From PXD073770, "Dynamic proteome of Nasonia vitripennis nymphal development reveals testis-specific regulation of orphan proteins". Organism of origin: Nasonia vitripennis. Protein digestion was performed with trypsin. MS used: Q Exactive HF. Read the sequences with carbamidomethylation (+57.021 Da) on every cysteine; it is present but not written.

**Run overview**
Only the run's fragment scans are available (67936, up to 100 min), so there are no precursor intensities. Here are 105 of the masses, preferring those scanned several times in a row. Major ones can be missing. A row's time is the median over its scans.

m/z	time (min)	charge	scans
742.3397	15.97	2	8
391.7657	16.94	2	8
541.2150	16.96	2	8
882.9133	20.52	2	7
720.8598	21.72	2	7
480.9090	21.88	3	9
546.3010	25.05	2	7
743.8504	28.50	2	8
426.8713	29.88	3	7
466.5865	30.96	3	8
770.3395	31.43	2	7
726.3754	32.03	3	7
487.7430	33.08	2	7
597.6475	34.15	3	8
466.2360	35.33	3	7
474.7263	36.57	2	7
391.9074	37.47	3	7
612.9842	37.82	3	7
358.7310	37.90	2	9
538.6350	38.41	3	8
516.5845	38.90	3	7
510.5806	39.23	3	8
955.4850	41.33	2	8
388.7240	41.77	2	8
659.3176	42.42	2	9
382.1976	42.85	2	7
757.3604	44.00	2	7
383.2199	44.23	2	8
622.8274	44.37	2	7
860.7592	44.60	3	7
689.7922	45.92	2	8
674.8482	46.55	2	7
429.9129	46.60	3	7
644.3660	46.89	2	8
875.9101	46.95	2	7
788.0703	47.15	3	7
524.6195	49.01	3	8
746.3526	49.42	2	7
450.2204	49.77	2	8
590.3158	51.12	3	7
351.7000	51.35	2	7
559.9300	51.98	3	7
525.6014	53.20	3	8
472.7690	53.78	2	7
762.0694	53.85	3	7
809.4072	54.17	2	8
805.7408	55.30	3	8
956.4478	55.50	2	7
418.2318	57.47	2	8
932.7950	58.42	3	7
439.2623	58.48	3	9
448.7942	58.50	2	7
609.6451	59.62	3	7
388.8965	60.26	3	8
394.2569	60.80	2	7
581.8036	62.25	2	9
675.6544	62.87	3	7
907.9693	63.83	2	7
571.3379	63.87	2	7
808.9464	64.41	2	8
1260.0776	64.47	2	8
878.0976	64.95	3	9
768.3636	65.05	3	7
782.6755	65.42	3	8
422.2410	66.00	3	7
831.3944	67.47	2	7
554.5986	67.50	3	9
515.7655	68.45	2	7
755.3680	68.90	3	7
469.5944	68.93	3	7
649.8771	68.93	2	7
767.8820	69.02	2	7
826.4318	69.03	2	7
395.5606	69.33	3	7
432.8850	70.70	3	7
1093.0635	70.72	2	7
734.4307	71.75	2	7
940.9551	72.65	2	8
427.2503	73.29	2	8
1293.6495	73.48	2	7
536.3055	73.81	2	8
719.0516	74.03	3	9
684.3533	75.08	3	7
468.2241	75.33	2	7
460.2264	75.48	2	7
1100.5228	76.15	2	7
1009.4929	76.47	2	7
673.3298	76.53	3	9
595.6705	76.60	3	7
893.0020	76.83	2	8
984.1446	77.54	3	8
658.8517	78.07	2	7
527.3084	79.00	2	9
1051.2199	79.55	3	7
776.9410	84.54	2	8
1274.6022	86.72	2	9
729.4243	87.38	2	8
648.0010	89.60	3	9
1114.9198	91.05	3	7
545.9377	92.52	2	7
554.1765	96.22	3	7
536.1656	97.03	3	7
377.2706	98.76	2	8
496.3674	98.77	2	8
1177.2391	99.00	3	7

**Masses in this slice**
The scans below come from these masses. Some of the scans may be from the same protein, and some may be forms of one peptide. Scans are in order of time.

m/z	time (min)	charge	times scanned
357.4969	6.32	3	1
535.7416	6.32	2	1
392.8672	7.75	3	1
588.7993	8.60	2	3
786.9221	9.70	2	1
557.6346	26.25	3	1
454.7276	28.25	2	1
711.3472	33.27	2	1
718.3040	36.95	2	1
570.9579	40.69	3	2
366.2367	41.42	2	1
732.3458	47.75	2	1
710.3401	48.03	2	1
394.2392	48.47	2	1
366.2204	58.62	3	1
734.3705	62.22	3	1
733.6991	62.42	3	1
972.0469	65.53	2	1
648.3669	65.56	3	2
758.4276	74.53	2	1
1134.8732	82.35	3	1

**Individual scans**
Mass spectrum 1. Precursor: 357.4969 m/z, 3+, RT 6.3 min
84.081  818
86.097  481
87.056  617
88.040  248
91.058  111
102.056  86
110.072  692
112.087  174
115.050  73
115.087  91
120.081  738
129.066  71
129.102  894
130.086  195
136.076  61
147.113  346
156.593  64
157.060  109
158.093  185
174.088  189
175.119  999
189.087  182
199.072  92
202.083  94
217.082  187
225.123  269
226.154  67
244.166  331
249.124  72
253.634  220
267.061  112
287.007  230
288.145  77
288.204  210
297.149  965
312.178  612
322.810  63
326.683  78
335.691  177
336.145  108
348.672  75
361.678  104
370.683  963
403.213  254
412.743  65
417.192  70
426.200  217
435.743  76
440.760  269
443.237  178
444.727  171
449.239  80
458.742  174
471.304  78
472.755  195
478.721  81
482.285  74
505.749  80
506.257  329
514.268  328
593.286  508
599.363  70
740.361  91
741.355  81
Marked peaks: 175.119 (y_1) | 297.149 (y_5 2+) | 370.683 (y_6 2+) | 120.081 (immonium F) | 110.072 (immonium H) | 87.056 (a_1) | 312.178 (y_2) | 593.286 (y_5) | 506.257 (y_4) | 225.123 (y_3 2+) | 253.634 (y_4 2+) | 426.200 (y_7-H2O 2+) | 174.088 (a_2) | 217.082 (int. SE) | 158.093 (y_1-NH3) | 189.087 (int. SE-CO) | 112.087 (immonium R-NH3) | 361.678 (y_6-H2O 2+) | 202.083 (b_2) | 199.072 (int. SE-H2O) | 740.361 (y_6) | 102.056 (immonium E) | 478.721 (y_8 2+) | 449.239 (y_3) | 288.145 (y_5-H2O 2+) | 156.593 (y_2 2+)
ID: NSEFSGHHR [firm, 99%]
From: Integrin alpha-2 domain-containing protein (100117073, A0A7M7LUC0)

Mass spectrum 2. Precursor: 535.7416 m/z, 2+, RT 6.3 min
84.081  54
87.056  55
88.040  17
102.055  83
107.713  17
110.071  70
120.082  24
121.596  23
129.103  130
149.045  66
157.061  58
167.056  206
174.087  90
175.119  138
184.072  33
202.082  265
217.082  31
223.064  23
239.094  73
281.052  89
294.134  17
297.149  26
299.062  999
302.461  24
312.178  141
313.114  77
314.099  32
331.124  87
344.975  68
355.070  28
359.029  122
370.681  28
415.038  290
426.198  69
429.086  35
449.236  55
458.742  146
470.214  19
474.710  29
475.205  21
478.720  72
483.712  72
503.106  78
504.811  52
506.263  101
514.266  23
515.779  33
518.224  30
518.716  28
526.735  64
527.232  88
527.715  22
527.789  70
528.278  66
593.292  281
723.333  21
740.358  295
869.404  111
The same neutral mass as scan 1, at another charge and at about the same time. The peaks in common include scan 1's y_2, y_3, y_4, y_5, y_5 2+, y_6, y_6 2+ and y_8 2+.
Marked peaks: 740.358 (y_6) | 593.292 (y_5) | 202.082 (b_2) | 312.178 (y_2) | 175.119 (y_1) | 869.404 (y_7) | 506.263 (y_4) | 174.087 (a_2) | 527.232 (precursor-NH3 2+) | 331.124 (b_3) | 102.055 (immonium E) | 313.114 (b_3-H2O) | 478.720 (y_8 2+) | 110.071 (immonium H) | 426.198 (y_7-H2O 2+) | 526.735 (precursor-H2O 2+) | 449.236 (y_3) | 87.056 (a_1) | 184.072 (b_2-H2O) | 314.099 (b_3-NH3) | 217.082 (int. SE) | 370.681 (y_6 2+) | 297.149 (y_5 2+) | 120.082 (immonium F) | 723.333 (y_6-NH3)
ID: NSEFSGHHR [firm, 99%]
From: Integrin alpha-2 domain-containing protein (100117073, A0A7M7LUC0)

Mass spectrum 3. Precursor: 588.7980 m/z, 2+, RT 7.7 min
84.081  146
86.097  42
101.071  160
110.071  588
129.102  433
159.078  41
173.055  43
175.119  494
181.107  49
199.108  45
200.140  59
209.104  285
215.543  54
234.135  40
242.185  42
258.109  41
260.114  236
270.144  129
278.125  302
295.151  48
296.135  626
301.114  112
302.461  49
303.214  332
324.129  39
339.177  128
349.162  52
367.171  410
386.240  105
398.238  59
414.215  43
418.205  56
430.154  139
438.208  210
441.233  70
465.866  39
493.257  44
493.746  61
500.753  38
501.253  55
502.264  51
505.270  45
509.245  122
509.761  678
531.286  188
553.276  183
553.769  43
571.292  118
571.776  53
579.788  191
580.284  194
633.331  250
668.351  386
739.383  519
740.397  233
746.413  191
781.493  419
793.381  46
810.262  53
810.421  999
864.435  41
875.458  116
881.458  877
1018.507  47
Marked peaks: 810.421 (y_7) | 881.458 (y_8) | 509.761 (y_9 2+) | 296.135 (b_3) | 110.071 (immonium H) | 739.383 (y_6) | 175.119 (y_1) | 367.171 (b_4) | 668.351 (y_5) | 278.125 (b_3-H2O) | 209.104 (int. HA) | 438.208 (b_5) | 580.284 (precursor-NH3 2+) | 579.788 (precursor-H2O 2+) | 531.286 (y_4) | 553.276 (y_10 2+) | 339.177 (a_4) | 509.245 (b_6) | 441.233 (y_8 2+) | 418.205 (y_3) | 501.253 (y_9-NH3 2+) | 349.162 (b_4-H2O) | 181.107 (int. HA-CO) | 1018.507 (y_9) | 86.097 (immonium L/I) | 159.078 (b_2) | 864.435 (y_8-NH3) | 500.753 (y_9-H2O 2+)
ID: ASHAAAHLNER [firm, 99%]
From: Cuticle protein 18.7-like (100119528, A0A7M7G2G3)

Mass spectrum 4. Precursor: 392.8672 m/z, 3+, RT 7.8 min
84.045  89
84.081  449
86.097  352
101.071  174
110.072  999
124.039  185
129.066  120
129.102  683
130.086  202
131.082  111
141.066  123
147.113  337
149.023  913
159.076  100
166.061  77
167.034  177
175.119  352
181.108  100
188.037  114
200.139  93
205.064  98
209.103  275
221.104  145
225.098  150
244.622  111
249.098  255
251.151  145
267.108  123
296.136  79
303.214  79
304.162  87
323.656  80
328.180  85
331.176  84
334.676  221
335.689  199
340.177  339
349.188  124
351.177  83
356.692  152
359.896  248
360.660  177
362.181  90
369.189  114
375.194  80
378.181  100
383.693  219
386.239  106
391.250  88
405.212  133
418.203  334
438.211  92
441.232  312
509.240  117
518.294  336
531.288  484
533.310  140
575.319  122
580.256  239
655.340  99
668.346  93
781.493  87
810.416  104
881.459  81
The same neutral mass as scan 3, at another charge and at about the same time. The peaks in common include that scan's b_6, y_1, y_3, y_4, y_5, y_7, y_8 and y_8 2+.
Marked peaks: 110.072 (immonium H) | 531.288 (y_4) | 86.097 (immonium L/I) | 175.119 (y_1) | 340.177 (y_9 3+) | 418.203 (y_3) | 441.232 (y_8 2+) | 334.676 (y_5 2+) | 141.066 (b_2-H2O) | 509.240 (b_6) | 369.189 (y_10 3+) | 131.082 (a_2) | 810.416 (y_7) | 159.076 (b_2) | 668.346 (y_5) | 438.211 (b_5) | 84.045 (immonium E-H2O) | 304.162 (y_2) | 351.177 (int. HAAA) | 881.459 (y_8) | 323.656 (b_7 2+) | 296.136 (b_3)
ID: ASHAAAHLNER [firm, 99%]
From: Cuticle protein 18.7-like (100119528, A0A7M7G2G3)

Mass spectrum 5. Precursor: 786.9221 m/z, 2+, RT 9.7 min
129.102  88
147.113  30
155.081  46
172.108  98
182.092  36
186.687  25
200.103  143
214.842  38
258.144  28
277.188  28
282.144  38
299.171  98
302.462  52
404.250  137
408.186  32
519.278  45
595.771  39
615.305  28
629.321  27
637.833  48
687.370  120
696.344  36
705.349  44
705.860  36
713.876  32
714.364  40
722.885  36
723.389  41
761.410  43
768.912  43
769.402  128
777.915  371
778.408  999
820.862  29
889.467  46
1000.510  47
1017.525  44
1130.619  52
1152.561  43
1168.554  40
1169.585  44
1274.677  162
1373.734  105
Marked peaks: 778.408 (precursor-NH3 2+) | 777.915 (precursor-H2O 2+) | 1274.677 (y_11) | 200.103 (b_2) | 404.250 (y_3) | 687.370 (y_12 2+) | 1373.734 (y_12) | 299.171 (b_3) | 172.108 (a_2) | 129.102 (y_1-H2O) | 1130.619 (y_9) | 637.833 (y_11 2+) | 1000.510 (y_8-NH3) | 889.467 (y_7) | 519.278 (y_4) | 1169.585 (b_11) | 705.349 (b_13-NH3 2+) | 1017.525 (y_8) | 1152.561 (b_11-NH3) | 761.410 (y_6) | 723.389 (y_13 2+ M+1) | 282.144 (b_3-NH3) | 182.092 (b_2-H2O) | 722.885 (y_13 2+) | 713.876 (b_13 2+) | 147.113 (y_1) | 258.144 (y_2-H2O) | 629.321 (y_11-NH3 2+)
ID: QAVGSLQQNKDKEK [firm, 99%]
From: 26S proteasome non-ATPase regulatory subunit 4 (100119629, A0A7M7G659)

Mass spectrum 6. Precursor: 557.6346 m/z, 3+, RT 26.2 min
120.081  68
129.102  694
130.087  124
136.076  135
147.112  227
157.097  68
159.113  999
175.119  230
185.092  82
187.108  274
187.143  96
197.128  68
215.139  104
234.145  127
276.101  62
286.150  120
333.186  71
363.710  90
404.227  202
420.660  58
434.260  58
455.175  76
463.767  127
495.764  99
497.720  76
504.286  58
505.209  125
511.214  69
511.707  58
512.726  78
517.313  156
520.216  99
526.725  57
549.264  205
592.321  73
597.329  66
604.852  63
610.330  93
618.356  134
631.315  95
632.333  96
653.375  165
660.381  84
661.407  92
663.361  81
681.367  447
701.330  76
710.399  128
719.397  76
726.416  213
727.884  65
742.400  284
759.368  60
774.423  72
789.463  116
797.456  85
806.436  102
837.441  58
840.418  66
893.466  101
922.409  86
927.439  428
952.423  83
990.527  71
Marked peaks: 681.367 (b_7) | 175.119 (y_1) | 404.227 (y_4) | 653.375 (a_7) | 517.313 (y_5) | 618.356 (y_6) | 806.436 (y_8) | 893.466 (y_9) | 495.764 (y_10 2+) | 610.330 (b_6) | 663.361 (b_7-H2O) | 719.397 (y_7) | 592.321 (b_6-H2O) | 990.527 (y_10) | 333.186 (y_3)
ID: ARPTPSAPSSTTLATGR [firm, 99%]
From: RNA-binding protein 10 (A0A7M7H5N3)

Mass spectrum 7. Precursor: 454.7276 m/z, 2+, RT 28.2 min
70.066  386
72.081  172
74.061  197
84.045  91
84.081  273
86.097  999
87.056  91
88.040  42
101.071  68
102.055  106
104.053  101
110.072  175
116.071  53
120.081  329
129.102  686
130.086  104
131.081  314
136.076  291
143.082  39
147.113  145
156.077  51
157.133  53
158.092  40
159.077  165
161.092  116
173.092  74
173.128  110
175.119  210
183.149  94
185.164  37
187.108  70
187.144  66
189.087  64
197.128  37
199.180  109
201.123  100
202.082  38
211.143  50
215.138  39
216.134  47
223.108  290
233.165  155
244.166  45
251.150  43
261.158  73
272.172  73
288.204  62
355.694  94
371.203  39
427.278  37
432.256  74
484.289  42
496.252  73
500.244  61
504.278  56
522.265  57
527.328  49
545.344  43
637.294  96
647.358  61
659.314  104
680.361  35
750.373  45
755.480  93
Marked peaks: 86.097 (immonium L/I) | 129.102 (y_1-H2O) | 120.081 (immonium F) | 131.081 (a_2) | 84.081 (immonium K-NH3) | 159.077 (b_2) | 147.113 (y_1) | 130.086 (y_1-NH3) | 637.294 (y_5) | 87.056 (immonium N) | 261.158 (y_2) | 522.265 (y_4) | 750.373 (y_6) | 244.166 (a_3) | 88.040 (immonium D)
ID: SAIDNFNK [firm, 99%]
From: KIF-binding protein (A0A7M7R0E5)

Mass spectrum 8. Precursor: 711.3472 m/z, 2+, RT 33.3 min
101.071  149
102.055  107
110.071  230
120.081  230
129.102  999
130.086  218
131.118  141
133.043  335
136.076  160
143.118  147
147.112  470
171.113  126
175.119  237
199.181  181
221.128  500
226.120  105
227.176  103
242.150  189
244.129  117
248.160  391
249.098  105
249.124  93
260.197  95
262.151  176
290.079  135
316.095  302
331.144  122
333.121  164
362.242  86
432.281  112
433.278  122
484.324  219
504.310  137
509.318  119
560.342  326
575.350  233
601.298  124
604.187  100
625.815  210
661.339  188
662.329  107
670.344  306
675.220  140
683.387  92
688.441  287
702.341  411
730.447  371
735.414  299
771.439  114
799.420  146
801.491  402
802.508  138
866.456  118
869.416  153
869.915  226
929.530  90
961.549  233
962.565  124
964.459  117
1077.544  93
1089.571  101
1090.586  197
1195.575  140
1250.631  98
Marked peaks: 129.102 (y_1-H2O) | 147.112 (y_1) | 702.341 (precursor-H2O 2+) | 801.491 (y_9) | 248.160 (y_2) | 730.447 (y_8) | 133.043 (immonium C(cam)) | 560.342 (y_6) | 316.095 (b_3-NH3) | 130.086 (y_1-NH3) | 242.150 (int. AGI) | 333.121 (b_3) | 101.071 (a_1) | 675.220 (b_6-NH3) | 432.281 (y_4) | 1089.571 (y_11) | 604.187 (b_5-NH3) | 929.530 (y_10)
ID: QGM[+15.9949]CQAGIGAAITK [firm, 99%]
From: Integrin alpha-2 domain-containing protein (100117073, A0A7M7LUC0)
Probably mixed in: VACECIIAAASKK (2+), giving 171.113 (b_2) | 331.144 (b_3) | 362.242 (y_3) | 433.278 (y_4) | 504.310 (y_5) | 575.350 (y_6) | 961.549 (y_9) | 1090.586 (y_10)

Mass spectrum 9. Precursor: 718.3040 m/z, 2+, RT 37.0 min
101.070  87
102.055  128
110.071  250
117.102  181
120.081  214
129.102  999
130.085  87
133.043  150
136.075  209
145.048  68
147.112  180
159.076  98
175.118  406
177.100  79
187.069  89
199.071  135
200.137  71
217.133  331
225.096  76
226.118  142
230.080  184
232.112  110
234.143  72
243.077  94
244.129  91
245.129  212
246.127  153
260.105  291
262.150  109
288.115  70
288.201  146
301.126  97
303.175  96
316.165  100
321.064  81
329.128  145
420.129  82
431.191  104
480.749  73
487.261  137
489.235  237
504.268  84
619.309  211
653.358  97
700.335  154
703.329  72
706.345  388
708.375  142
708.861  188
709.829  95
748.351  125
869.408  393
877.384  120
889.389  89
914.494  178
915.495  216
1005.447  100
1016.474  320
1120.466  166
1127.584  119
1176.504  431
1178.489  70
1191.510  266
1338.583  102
Marked peaks: 1176.504 (y_10) | 175.118 (y_1) | 869.408 (y_8) | 706.345 (y_7) | 1016.474 (y_9) | 260.105 (b_2) | 120.081 (immonium F) | 619.309 (y_6) | 136.075 (immonium Y) | 133.043 (immonium C(cam)) | 232.112 (a_2) | 262.150 (y_2)
ID: VCCFYSGNSVSR [good, 90%]
From: Integrin alpha-2 domain-containing protein (100117073, A0A7M7LUC0)

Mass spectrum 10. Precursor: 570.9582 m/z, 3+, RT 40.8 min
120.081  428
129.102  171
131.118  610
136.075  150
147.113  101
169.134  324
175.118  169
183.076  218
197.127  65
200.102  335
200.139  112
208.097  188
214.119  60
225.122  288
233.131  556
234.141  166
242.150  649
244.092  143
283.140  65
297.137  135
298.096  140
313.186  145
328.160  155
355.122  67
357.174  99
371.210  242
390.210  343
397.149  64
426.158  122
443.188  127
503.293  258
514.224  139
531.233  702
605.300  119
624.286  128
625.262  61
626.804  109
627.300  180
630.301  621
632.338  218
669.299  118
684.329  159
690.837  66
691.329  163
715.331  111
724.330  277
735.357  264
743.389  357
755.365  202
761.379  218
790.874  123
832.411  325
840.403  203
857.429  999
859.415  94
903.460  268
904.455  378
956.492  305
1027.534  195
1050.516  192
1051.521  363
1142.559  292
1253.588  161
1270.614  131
Marked peaks: 857.429 (y_7) | 531.233 (y_4) | 242.150 (b_2) | 630.301 (y_5) | 743.389 (y_6) | 200.102 (int. QA) | 956.492 (y_8) | 1142.559 (y_10) | 225.122 (b_2-NH3) | 735.357 (y_13 2+) | 840.403 (y_7-NH3) | 755.365 (b_7) | 1027.534 (y_9) | 627.300 (y_11-NH3 2+) | 129.102 (y_1-H2O) | 691.329 (y_12-NH3 2+) | 1253.588 (y_11-NH3) | 684.329 (b_6) | 328.160 (int. QAQ) | 313.186 (b_3) | 244.092 (int. QD) | 298.096 (int. CH) | 1270.614 (y_11) | 443.188 (int. AQQD) | 790.874 (y_14-NH3 2+) | 626.804 (y_11-H2O 2+) | 147.113 (y_1) | 690.837 (y_12-H2O 2+) | 214.119 (int. VN)
ID: LQAQQDAVNLVCHSK [firm, 99%]
From: 26S proteasome non-ATPase regulatory subunit 4 (100119629, A0A7M7G659)
Probably mixed in: M[+15.9949]LSDGHFAAEEISQR (3+), giving 175.118 (y_1) | 390.210 (y_3) | 503.293 (y_4) | 632.338 (y_5) | 761.379 (y_6) | 832.411 (y_7) | 1050.516 (y_9)

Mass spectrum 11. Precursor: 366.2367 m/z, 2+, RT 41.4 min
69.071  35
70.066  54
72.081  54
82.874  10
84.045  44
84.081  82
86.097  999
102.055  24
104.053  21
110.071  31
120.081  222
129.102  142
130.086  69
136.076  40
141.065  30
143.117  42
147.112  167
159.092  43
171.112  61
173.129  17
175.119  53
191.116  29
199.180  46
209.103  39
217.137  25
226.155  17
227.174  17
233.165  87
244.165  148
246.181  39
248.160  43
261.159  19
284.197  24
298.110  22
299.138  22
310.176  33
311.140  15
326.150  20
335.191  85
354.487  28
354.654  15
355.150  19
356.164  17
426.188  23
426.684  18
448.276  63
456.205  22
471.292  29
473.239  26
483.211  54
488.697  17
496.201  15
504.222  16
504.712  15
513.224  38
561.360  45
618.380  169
Marked peaks: 86.097 (immonium L/I) | 618.380 (y_6) | 147.112 (y_1) | 129.102 (y_1-H2O) | 335.191 (y_3) | 84.081 (immonium K-NH3) | 130.086 (y_1-NH3) | 448.276 (y_4) | 171.112 (b_2) | 199.180 (int. LL-CO) | 561.360 (y_5) | 248.160 (y_2) | 143.117 (a_2) | 284.197 (b_3) | 227.174 (int. LL)
ID: LGLLSTK [firm, 99%]
From: Integrin alpha-2 domain-containing protein (100117073, A0A7M7LUC0)

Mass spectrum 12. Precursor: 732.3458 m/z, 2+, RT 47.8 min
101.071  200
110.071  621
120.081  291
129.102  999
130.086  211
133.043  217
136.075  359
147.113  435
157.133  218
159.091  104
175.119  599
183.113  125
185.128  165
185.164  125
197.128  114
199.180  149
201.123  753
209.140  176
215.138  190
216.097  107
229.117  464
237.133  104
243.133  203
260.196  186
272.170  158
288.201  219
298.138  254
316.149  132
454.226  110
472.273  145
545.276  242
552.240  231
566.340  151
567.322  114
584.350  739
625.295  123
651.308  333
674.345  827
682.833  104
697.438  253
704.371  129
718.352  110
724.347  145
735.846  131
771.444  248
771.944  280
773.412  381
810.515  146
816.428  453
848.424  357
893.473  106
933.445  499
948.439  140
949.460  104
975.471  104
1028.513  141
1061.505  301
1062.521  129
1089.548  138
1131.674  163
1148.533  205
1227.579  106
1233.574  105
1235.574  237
Marked peaks: 674.345 (y_6) | 201.123 (a_2) | 175.119 (y_1) | 933.445 (y_8) | 229.117 (b_2) | 773.412 (y_7) | 1061.505 (y_9) | 298.138 (b_3-H2O) | 1235.574 (y_11) | 288.201 (y_2) | 133.043 (immonium C(cam)) | 1148.533 (y_10) | 101.071 (immonium Q) | 316.149 (b_3)
ID: DLSSQCVGAEELR [firm, 99%]
From: Exocyst component Exo84 C-terminal domain-containing protein (A0A7M7PZ76)

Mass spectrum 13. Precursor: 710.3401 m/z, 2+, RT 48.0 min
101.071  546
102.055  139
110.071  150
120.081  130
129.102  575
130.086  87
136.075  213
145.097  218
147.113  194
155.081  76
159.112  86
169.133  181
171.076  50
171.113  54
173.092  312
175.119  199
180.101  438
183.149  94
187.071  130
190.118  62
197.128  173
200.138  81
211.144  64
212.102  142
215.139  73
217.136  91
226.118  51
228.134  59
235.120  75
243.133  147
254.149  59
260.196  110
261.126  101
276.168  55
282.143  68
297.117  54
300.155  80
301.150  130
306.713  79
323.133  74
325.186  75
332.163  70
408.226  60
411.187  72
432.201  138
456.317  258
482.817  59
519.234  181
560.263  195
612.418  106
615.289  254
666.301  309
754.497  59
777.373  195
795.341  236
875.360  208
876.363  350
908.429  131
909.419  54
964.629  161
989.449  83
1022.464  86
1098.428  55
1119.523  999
Marked peaks: 1119.523 (y_9) | 101.071 (immonium Q) | 173.092 (b_2) | 666.301 (y_5) | 615.289 (y_10-H2O 2+) | 795.341 (y_6) | 145.097 (a_2) | 175.119 (y_1) | 560.263 (y_9 2+) | 519.234 (y_4) | 102.055 (immonium E) | 432.201 (y_3) | 908.429 (y_7) | 120.081 (immonium F) | 301.150 (b_3) | 1022.464 (y_8) | 155.081 (b_2-H2O) | 325.186 (int. PNL) | 332.163 (int. FSP)
ID: TAQPNLEFSPCR [firm, 99%]
From: Integrin alpha-2 domain-containing protein (100117073, A0A7M7LUC0)

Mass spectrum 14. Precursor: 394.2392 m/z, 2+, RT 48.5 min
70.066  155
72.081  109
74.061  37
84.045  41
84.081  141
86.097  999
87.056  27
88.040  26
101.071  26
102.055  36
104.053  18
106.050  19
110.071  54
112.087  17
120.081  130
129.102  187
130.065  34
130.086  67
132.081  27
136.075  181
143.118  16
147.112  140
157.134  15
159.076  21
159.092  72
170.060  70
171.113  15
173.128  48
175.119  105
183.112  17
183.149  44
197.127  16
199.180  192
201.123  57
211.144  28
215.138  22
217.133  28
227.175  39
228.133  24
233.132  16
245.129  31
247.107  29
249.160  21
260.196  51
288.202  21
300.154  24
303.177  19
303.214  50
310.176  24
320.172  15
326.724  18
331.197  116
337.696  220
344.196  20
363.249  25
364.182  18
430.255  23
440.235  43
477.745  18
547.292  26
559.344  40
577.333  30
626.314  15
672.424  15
Marked peaks: no ion series assigned
ID: not identified

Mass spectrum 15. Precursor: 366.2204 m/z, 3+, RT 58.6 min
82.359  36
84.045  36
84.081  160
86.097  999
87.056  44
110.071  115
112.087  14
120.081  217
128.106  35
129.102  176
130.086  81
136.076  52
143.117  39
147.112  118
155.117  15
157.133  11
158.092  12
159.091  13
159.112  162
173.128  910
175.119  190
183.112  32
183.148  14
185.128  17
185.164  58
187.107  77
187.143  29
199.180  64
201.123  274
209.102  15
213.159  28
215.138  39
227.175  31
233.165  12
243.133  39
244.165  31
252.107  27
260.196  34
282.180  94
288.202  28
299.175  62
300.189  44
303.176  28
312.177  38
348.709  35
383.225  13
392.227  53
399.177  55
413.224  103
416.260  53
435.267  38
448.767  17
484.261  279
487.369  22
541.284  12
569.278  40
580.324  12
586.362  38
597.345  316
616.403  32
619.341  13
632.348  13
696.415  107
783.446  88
Marked peaks: 86.097 (immonium L/I) | 173.128 (a_2) | 597.345 (y_5) | 484.261 (y_4) | 201.123 (b_2) | 175.119 (y_1) | 159.112 (int. SV-CO) | 110.071 (immonium H) | 696.415 (y_6) | 413.224 (y_3) | 282.180 (int. LSV-H2O) | 783.446 (y_7) | 187.107 (int. SV) | 199.180 (int. LL-CO) | 299.175 (y_5 2+) | 185.164 (int. VL-CO) | 392.227 (y_7 2+) | 300.189 (int. LSV) | 312.177 (y_2) | 348.709 (y_6 2+) | 183.112 (b_2-H2O) | 227.175 (int. LL) | 213.159 (int. VL) | 448.767 (y_8 2+) | 185.128 (int. LA) | 112.087 (immonium R-NH3) | 383.225 (b_4-H2O) | 580.324 (y_5-NH3) | 158.092 (y_1-NH3) | 157.133 (int. LA-CO)
ID: SLLSVLATHR [firm, 99%]
From: Exocyst component Exo84 C-terminal domain-containing protein (A0A7M7PZ76)
Probably mixed in: HGGFLGILQR (3+), giving 252.107 (b_3) | 303.176 (y_2) | 399.177 (b_4) | 416.260 (y_3) | 569.278 (b_6) | 586.362 (y_5)

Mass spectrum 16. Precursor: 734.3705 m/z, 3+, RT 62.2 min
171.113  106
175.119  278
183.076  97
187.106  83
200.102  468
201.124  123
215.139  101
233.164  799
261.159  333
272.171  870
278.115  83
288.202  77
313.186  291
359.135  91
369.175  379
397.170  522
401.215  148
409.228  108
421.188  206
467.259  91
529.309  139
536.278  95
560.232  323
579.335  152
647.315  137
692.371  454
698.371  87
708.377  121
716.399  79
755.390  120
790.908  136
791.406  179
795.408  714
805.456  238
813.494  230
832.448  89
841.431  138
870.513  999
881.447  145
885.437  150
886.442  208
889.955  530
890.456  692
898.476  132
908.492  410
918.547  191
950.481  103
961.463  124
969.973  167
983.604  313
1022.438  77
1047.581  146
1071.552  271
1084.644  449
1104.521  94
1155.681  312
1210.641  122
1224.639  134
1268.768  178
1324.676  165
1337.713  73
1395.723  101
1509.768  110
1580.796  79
Marked peaks: 272.171 (y_2) | 233.164 (a_2) | 890.456 (y_15 2+ M+1) | 889.955 (y_15 2+) | 692.371 (y_5) | 261.159 (b_2) | 175.119 (y_1) | 805.456 (y_6) | 421.188 (b_3) | 918.547 (y_7) | 791.406 (y_13 2+ M+1) | 969.973 (y_16 2+) | 1324.676 (y_10) | 401.215 (y_3) | 1047.581 (y_8) | 881.447 (y_15-NH3 2+) | 529.309 (y_4) | 841.431 (y_14 2+) | 790.908 (y_13 2+) | 961.463 (y_16-NH3 2+) | 1210.641 (y_9) | 755.390 (y_12 2+) | 1509.768 (y_12) | 1395.723 (y_11) | 359.135 (int. CPT) | 698.371 (y_11 2+) | 1580.796 (y_13)
ID: FICPTANANYELIYKEPR picked at isotope +2 [firm, 99%]
From: Integrin alpha-2 domain-containing protein (100117073, A0A7M7LUC0)

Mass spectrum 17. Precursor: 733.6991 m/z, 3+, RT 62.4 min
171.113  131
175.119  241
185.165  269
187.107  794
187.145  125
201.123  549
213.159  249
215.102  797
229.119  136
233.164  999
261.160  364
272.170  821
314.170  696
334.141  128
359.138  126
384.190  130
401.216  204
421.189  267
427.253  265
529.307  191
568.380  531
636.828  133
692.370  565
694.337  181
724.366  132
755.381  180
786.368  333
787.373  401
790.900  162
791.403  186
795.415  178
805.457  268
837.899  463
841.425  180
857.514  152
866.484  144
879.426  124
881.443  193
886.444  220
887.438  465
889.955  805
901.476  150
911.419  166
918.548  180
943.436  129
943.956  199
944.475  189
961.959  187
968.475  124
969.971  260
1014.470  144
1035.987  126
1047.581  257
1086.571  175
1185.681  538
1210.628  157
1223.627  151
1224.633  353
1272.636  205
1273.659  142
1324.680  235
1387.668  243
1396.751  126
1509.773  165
Marked peaks: 233.164 (a_2) | 272.170 (y_2) | 889.955 (y_15 2+) | 692.370 (y_5) | 261.160 (b_2) | 786.368 (b_7-H2O) | 805.457 (y_6) | 421.189 (b_3) | 969.971 (y_16 2+) | 1047.581 (y_8) | 175.119 (y_1) | 1324.680 (y_10) | 401.216 (y_3) | 881.443 (y_15-NH3 2+) | 529.307 (y_4) | 791.403 (y_13 2+ M+1) | 755.381 (y_12 2+) | 918.548 (y_7) | 841.425 (y_14 2+) | 1509.773 (y_12) | 790.900 (y_13 2+) | 1210.628 (y_9) | 384.190 (y_3-NH3) | 359.138 (int. CPT)
ID: FICPTANANYELIYKEPR [firm, 99%]
From: Integrin alpha-2 domain-containing protein (100117073, A0A7M7LUC0)
Probably mixed in: DVVLVTWDGENDTTSPPVKK (3+), giving 215.102 (b_2) | 314.170 (b_3) | 427.253 (b_4) | 568.380 (y_5) | 1086.571 (y_10) | 1272.636 (y_12) | 1387.668 (y_13)

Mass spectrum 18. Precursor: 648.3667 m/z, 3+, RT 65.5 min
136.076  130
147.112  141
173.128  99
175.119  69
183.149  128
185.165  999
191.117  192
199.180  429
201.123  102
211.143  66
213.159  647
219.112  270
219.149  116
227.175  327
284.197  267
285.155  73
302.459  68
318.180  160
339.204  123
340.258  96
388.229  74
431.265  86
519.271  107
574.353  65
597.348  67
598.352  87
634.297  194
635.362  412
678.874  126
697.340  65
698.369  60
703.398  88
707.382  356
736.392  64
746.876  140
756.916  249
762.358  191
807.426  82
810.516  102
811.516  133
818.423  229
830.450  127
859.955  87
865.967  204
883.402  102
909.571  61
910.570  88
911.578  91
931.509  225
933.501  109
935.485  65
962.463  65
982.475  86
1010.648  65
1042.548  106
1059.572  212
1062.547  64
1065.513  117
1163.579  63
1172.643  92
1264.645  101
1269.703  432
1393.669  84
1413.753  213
Marked peaks: 185.165 (a_2) | 213.159 (b_2) | 1269.703 (y_11) | 635.362 (y_11 2+) | 707.382 (y_13 2+) | 219.112 (int. AF) | 284.197 (b_3) | 756.916 (y_14 2+) | 818.423 (y_7) | 931.509 (y_8) | 1413.753 (y_13) | 1059.572 (y_9) | 865.967 (y_16 2+) | 191.117 (int. AF-CO) | 318.180 (int. VAF) | 147.112 (y_1) | 183.149 (int. PI-CO) | 830.450 (y_15 2+) | 678.874 (y_12 2+) | 339.204 (int. PIQ) | 1042.548 (y_9-NH3) | 1172.643 (y_10) | 703.398 (y_6) | 431.265 (b_4) | 211.143 (int. PI) | 574.353 (y_5)
ID: IVAFVGSPIQIDEKEAVK [firm, 99%]
From: 26S proteasome non-ATPase regulatory subunit 4 (100119629, A0A7M7G659)

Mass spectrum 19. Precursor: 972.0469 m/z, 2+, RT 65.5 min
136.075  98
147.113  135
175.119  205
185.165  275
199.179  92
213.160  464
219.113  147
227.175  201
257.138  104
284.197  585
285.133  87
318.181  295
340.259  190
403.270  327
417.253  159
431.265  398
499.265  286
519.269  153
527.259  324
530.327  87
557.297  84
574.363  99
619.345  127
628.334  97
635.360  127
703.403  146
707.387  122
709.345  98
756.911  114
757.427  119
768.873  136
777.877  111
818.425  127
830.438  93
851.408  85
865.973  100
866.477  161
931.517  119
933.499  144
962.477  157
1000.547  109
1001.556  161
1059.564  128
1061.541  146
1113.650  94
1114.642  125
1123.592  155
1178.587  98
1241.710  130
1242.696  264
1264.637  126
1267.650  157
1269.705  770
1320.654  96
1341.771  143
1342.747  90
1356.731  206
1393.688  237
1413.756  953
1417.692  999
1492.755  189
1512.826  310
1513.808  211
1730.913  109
Same neutral mass as scan 18, at another charge and at about the same time. Shared peaks include that scan's y_9, y_11, y_11 2+, y_13, y_13 2+, y_14 2+, y_15 2+ and y_16 2+.
Marked peaks: 1413.756 (y_13) | 1269.705 (y_11) | 284.197 (b_3) | 213.160 (b_2) | 431.265 (b_4) | 403.270 (a_4) | 1512.826 (y_14) | 318.181 (int. VAF) | 185.165 (a_2) | 1356.731 (y_12) | 866.477 (y_16 2+ M+1) | 417.253 (int. VAFV) | 219.113 (int. AF) | 703.403 (y_6) | 147.113 (y_1) | 1059.564 (y_9) | 818.425 (y_7) | 635.360 (y_11 2+) | 707.387 (y_13 2+) | 931.517 (y_8) | 756.911 (y_14 2+) | 1730.913 (y_16) | 865.973 (y_16 2+) | 574.363 (y_5) | 830.438 (y_15 2+) | 530.327 (b_5)
ID: IVAFVGSPIQIDEKEAVK [firm, 99%]
From: 26S proteasome non-ATPase regulatory subunit 4 (100119629, A0A7M7G659)

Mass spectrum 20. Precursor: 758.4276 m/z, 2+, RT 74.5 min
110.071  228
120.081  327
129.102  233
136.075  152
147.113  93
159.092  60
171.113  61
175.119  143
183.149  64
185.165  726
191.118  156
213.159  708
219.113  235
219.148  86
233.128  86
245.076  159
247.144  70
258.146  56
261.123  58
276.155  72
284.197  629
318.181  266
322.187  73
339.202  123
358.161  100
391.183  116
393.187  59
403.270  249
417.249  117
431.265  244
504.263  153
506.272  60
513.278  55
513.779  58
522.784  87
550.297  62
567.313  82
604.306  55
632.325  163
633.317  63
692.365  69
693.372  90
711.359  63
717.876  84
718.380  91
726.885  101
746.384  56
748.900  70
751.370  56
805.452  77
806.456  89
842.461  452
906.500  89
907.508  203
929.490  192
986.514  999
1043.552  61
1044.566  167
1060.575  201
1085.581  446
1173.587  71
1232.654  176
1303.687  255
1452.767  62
Against scan 18, this peptide measures about 427.24 Da lighter. The peaks in common include scan 18's b_2, b_3, b_4 and y_1. Shifted by that mass: scan 18's y_6 to 276.155 (y_2 here), y_7 to 391.183 (y_3 here), y_8 to 504.263 (y_4 here), y_9 to 632.325 (y_5 here), y_11 to 842.461 (y_7 here).
Marked peaks: 986.514 (y_9) | 185.165 (a_2) | 213.159 (b_2) | 284.197 (b_3) | 842.461 (y_7) | 1085.581 (y_10) | 120.081 (immonium F) | 318.181 (int. VAF) | 1303.687 (y_12) | 403.270 (a_4) | 431.265 (b_4) | 219.113 (int. AF) | 129.102 (y_1-H2O) | 929.490 (y_8) | 1232.654 (y_11) | 632.325 (y_5) | 191.118 (int. AF-CO) | 504.263 (y_4) | 339.202 (int. PIQ) | 417.249 (int. VAFV) | 391.183 (y_3) | 147.113 (y_1) | 693.372 (y_13-NH3 2+) | 219.148 (int. FV-CO) | 567.313 (int. PIQID) | 276.155 (y_2) | 247.144 (int. FV) | 171.113 (int. VA) | 258.146 (y_2-H2O)
ID: IVAFVGSPIQIDEK [firm, 99%]
From: 26S proteasome non-ATPase regulatory subunit 4 (100119629, A0A7M7G659)
Probably mixed in: DELLHTLSVPSFR (2+), giving 175.119 (y_1) | 245.076 (b_2) | 322.187 (y_2) | 358.161 (b_3) | 506.272 (y_4) | 805.452 (y_7) | 906.500 (y_8)

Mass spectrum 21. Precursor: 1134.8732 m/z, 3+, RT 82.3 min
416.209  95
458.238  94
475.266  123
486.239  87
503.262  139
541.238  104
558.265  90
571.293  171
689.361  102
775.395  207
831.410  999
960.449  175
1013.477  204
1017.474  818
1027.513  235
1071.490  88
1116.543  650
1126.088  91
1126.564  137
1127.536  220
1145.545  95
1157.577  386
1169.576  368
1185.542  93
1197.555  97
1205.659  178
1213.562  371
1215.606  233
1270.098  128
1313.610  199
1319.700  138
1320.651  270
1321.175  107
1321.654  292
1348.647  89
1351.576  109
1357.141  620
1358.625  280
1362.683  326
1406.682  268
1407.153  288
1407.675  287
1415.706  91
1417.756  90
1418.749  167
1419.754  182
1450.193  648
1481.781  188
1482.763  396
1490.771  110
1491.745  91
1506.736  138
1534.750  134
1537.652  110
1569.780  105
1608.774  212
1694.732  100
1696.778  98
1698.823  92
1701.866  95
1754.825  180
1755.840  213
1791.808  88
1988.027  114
Marked peaks: 831.410 (y_8) | 1017.474 (y_10) | 1116.543 (y_11) | 1450.193 (y_28 2+) | 1357.141 (y_26 2+) | 1213.562 (y_23 2+) | 1362.683 (y_13) | 1407.153 (b_27-H2O 2+) | 1407.675 (b_27-NH3 2+) | 1406.682 (y_27 2+) | 1215.606 (y_12) | 1127.536 (y_21 2+) | 1755.840 (y_17 M+1) | 1608.774 (y_31 2+) | 1013.477 (y_19 2+) | 1313.610 (y_25 2+) | 1754.825 (y_17) | 960.449 (y_9) | 571.293 (y_6) | 503.262 (b_5) | 1506.736 (y_29 2+) | 1534.750 (y_15) | 1270.098 (y_24 2+) | 475.266 (a_5) | 689.361 (b_7) | 416.209 (y_8 2+) | 486.239 (b_5-NH3)
ID: GQFGLSVSSLGDIDRDGYGDFVVGEPYGGPANR picked at isotope +1 [firm, 99%]
From: Integrin alpha-2 domain-containing protein (100117073, A0A7M7LUC0)

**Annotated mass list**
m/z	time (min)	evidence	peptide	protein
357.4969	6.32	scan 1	NSEFSGHHR	Integrin alpha-2 domain-containing protein (A0A7M7LUC0)
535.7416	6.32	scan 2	NSEFSGHHR	Integrin alpha-2 domain-containing protein (A0A7M7LUC0)
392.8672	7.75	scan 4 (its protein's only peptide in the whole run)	ASHAAAHLNER	Cuticle protein 18.7-like (A0A7M7G2G3) (rests on one peptide)
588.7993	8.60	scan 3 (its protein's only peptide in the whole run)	ASHAAAHLNER	Cuticle protein 18.7-like (A0A7M7G2G3) (rests on one peptide)
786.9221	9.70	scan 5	QAVGSLQQNKDKEK	26S proteasome non-ATPase regulatory subunit 4 (A0A7M7G659)
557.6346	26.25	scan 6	ARPTPSAPSSTTLATGR	RNA-binding protein 10 (A0A7M7H5N3)
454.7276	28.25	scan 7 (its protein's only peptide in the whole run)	SAIDNFNK	KIF-binding protein (A0A7M7R0E5) (rests on one peptide)
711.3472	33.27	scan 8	QGM[+15.9949]CQAGIGAAITK	Integrin alpha-2 domain-containing protein (A0A7M7LUC0)
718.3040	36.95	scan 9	VCCFYSGNSVSR	Integrin alpha-2 domain-containing protein (A0A7M7LUC0)
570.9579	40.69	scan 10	LQAQQDAVNLVCHSK	26S proteasome non-ATPase regulatory subunit 4 (A0A7M7G659)
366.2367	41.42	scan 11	LGLLSTK	Integrin alpha-2 domain-containing protein (A0A7M7LUC0)
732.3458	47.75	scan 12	DLSSQCVGAEELR	Exocyst component Exo84 C-terminal domain-containing protein (A0A7M7PZ76)
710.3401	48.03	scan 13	TAQPNLEFSPCR	Integrin alpha-2 domain-containing protein (A0A7M7LUC0)
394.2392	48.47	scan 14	not assigned	-
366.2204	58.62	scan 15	SLLSVLATHR	Exocyst component Exo84 C-terminal domain-containing protein (A0A7M7PZ76)
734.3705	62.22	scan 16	FICPTANANYELIYKEPR picked at isotope +2	Integrin alpha-2 domain-containing protein (A0A7M7LUC0)
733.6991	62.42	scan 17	FICPTANANYELIYKEPR	Integrin alpha-2 domain-containing protein (A0A7M7LUC0)
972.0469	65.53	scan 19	IVAFVGSPIQIDEKEAVK	26S proteasome non-ATPase regulatory subunit 4 (A0A7M7G659)
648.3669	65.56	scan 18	IVAFVGSPIQIDEKEAVK	26S proteasome non-ATPase regulatory subunit 4 (A0A7M7G659)
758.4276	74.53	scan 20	IVAFVGSPIQIDEK	26S proteasome non-ATPase regulatory subunit 4 (A0A7M7G659)
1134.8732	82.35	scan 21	GQFGLSVSSLGDIDRDGYGDFVVGEPYGGPANR picked at isotope +1	Integrin alpha-2 domain-containing protein (A0A7M7LUC0)

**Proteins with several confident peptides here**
- Scans 1, 2, 8, 9, 11, 13, 16, 17 and 21: 7 peptides of Integrin alpha-2 domain-containing protein (100117073, A0A7M7LUC0). These scans cover residues 194-228, 277-283, 411-443, 548-559 and 901-918 of its 1106 residues.
- Scans 5, 10, 18, 19 and 20: 4 peptides of 26S proteasome non-ATPase regulatory subunit 4 (100119629, A0A7M7G659). These scans cover residues 26-40, 108-125 and 358-371 of its 383 residues.
- Scans 12 and 15: 2 peptides of Exocyst component Exo84 C-terminal domain-containing protein (A0A7M7PZ76). These scans cover residues 22-34 and 88-97 of its 708 residues.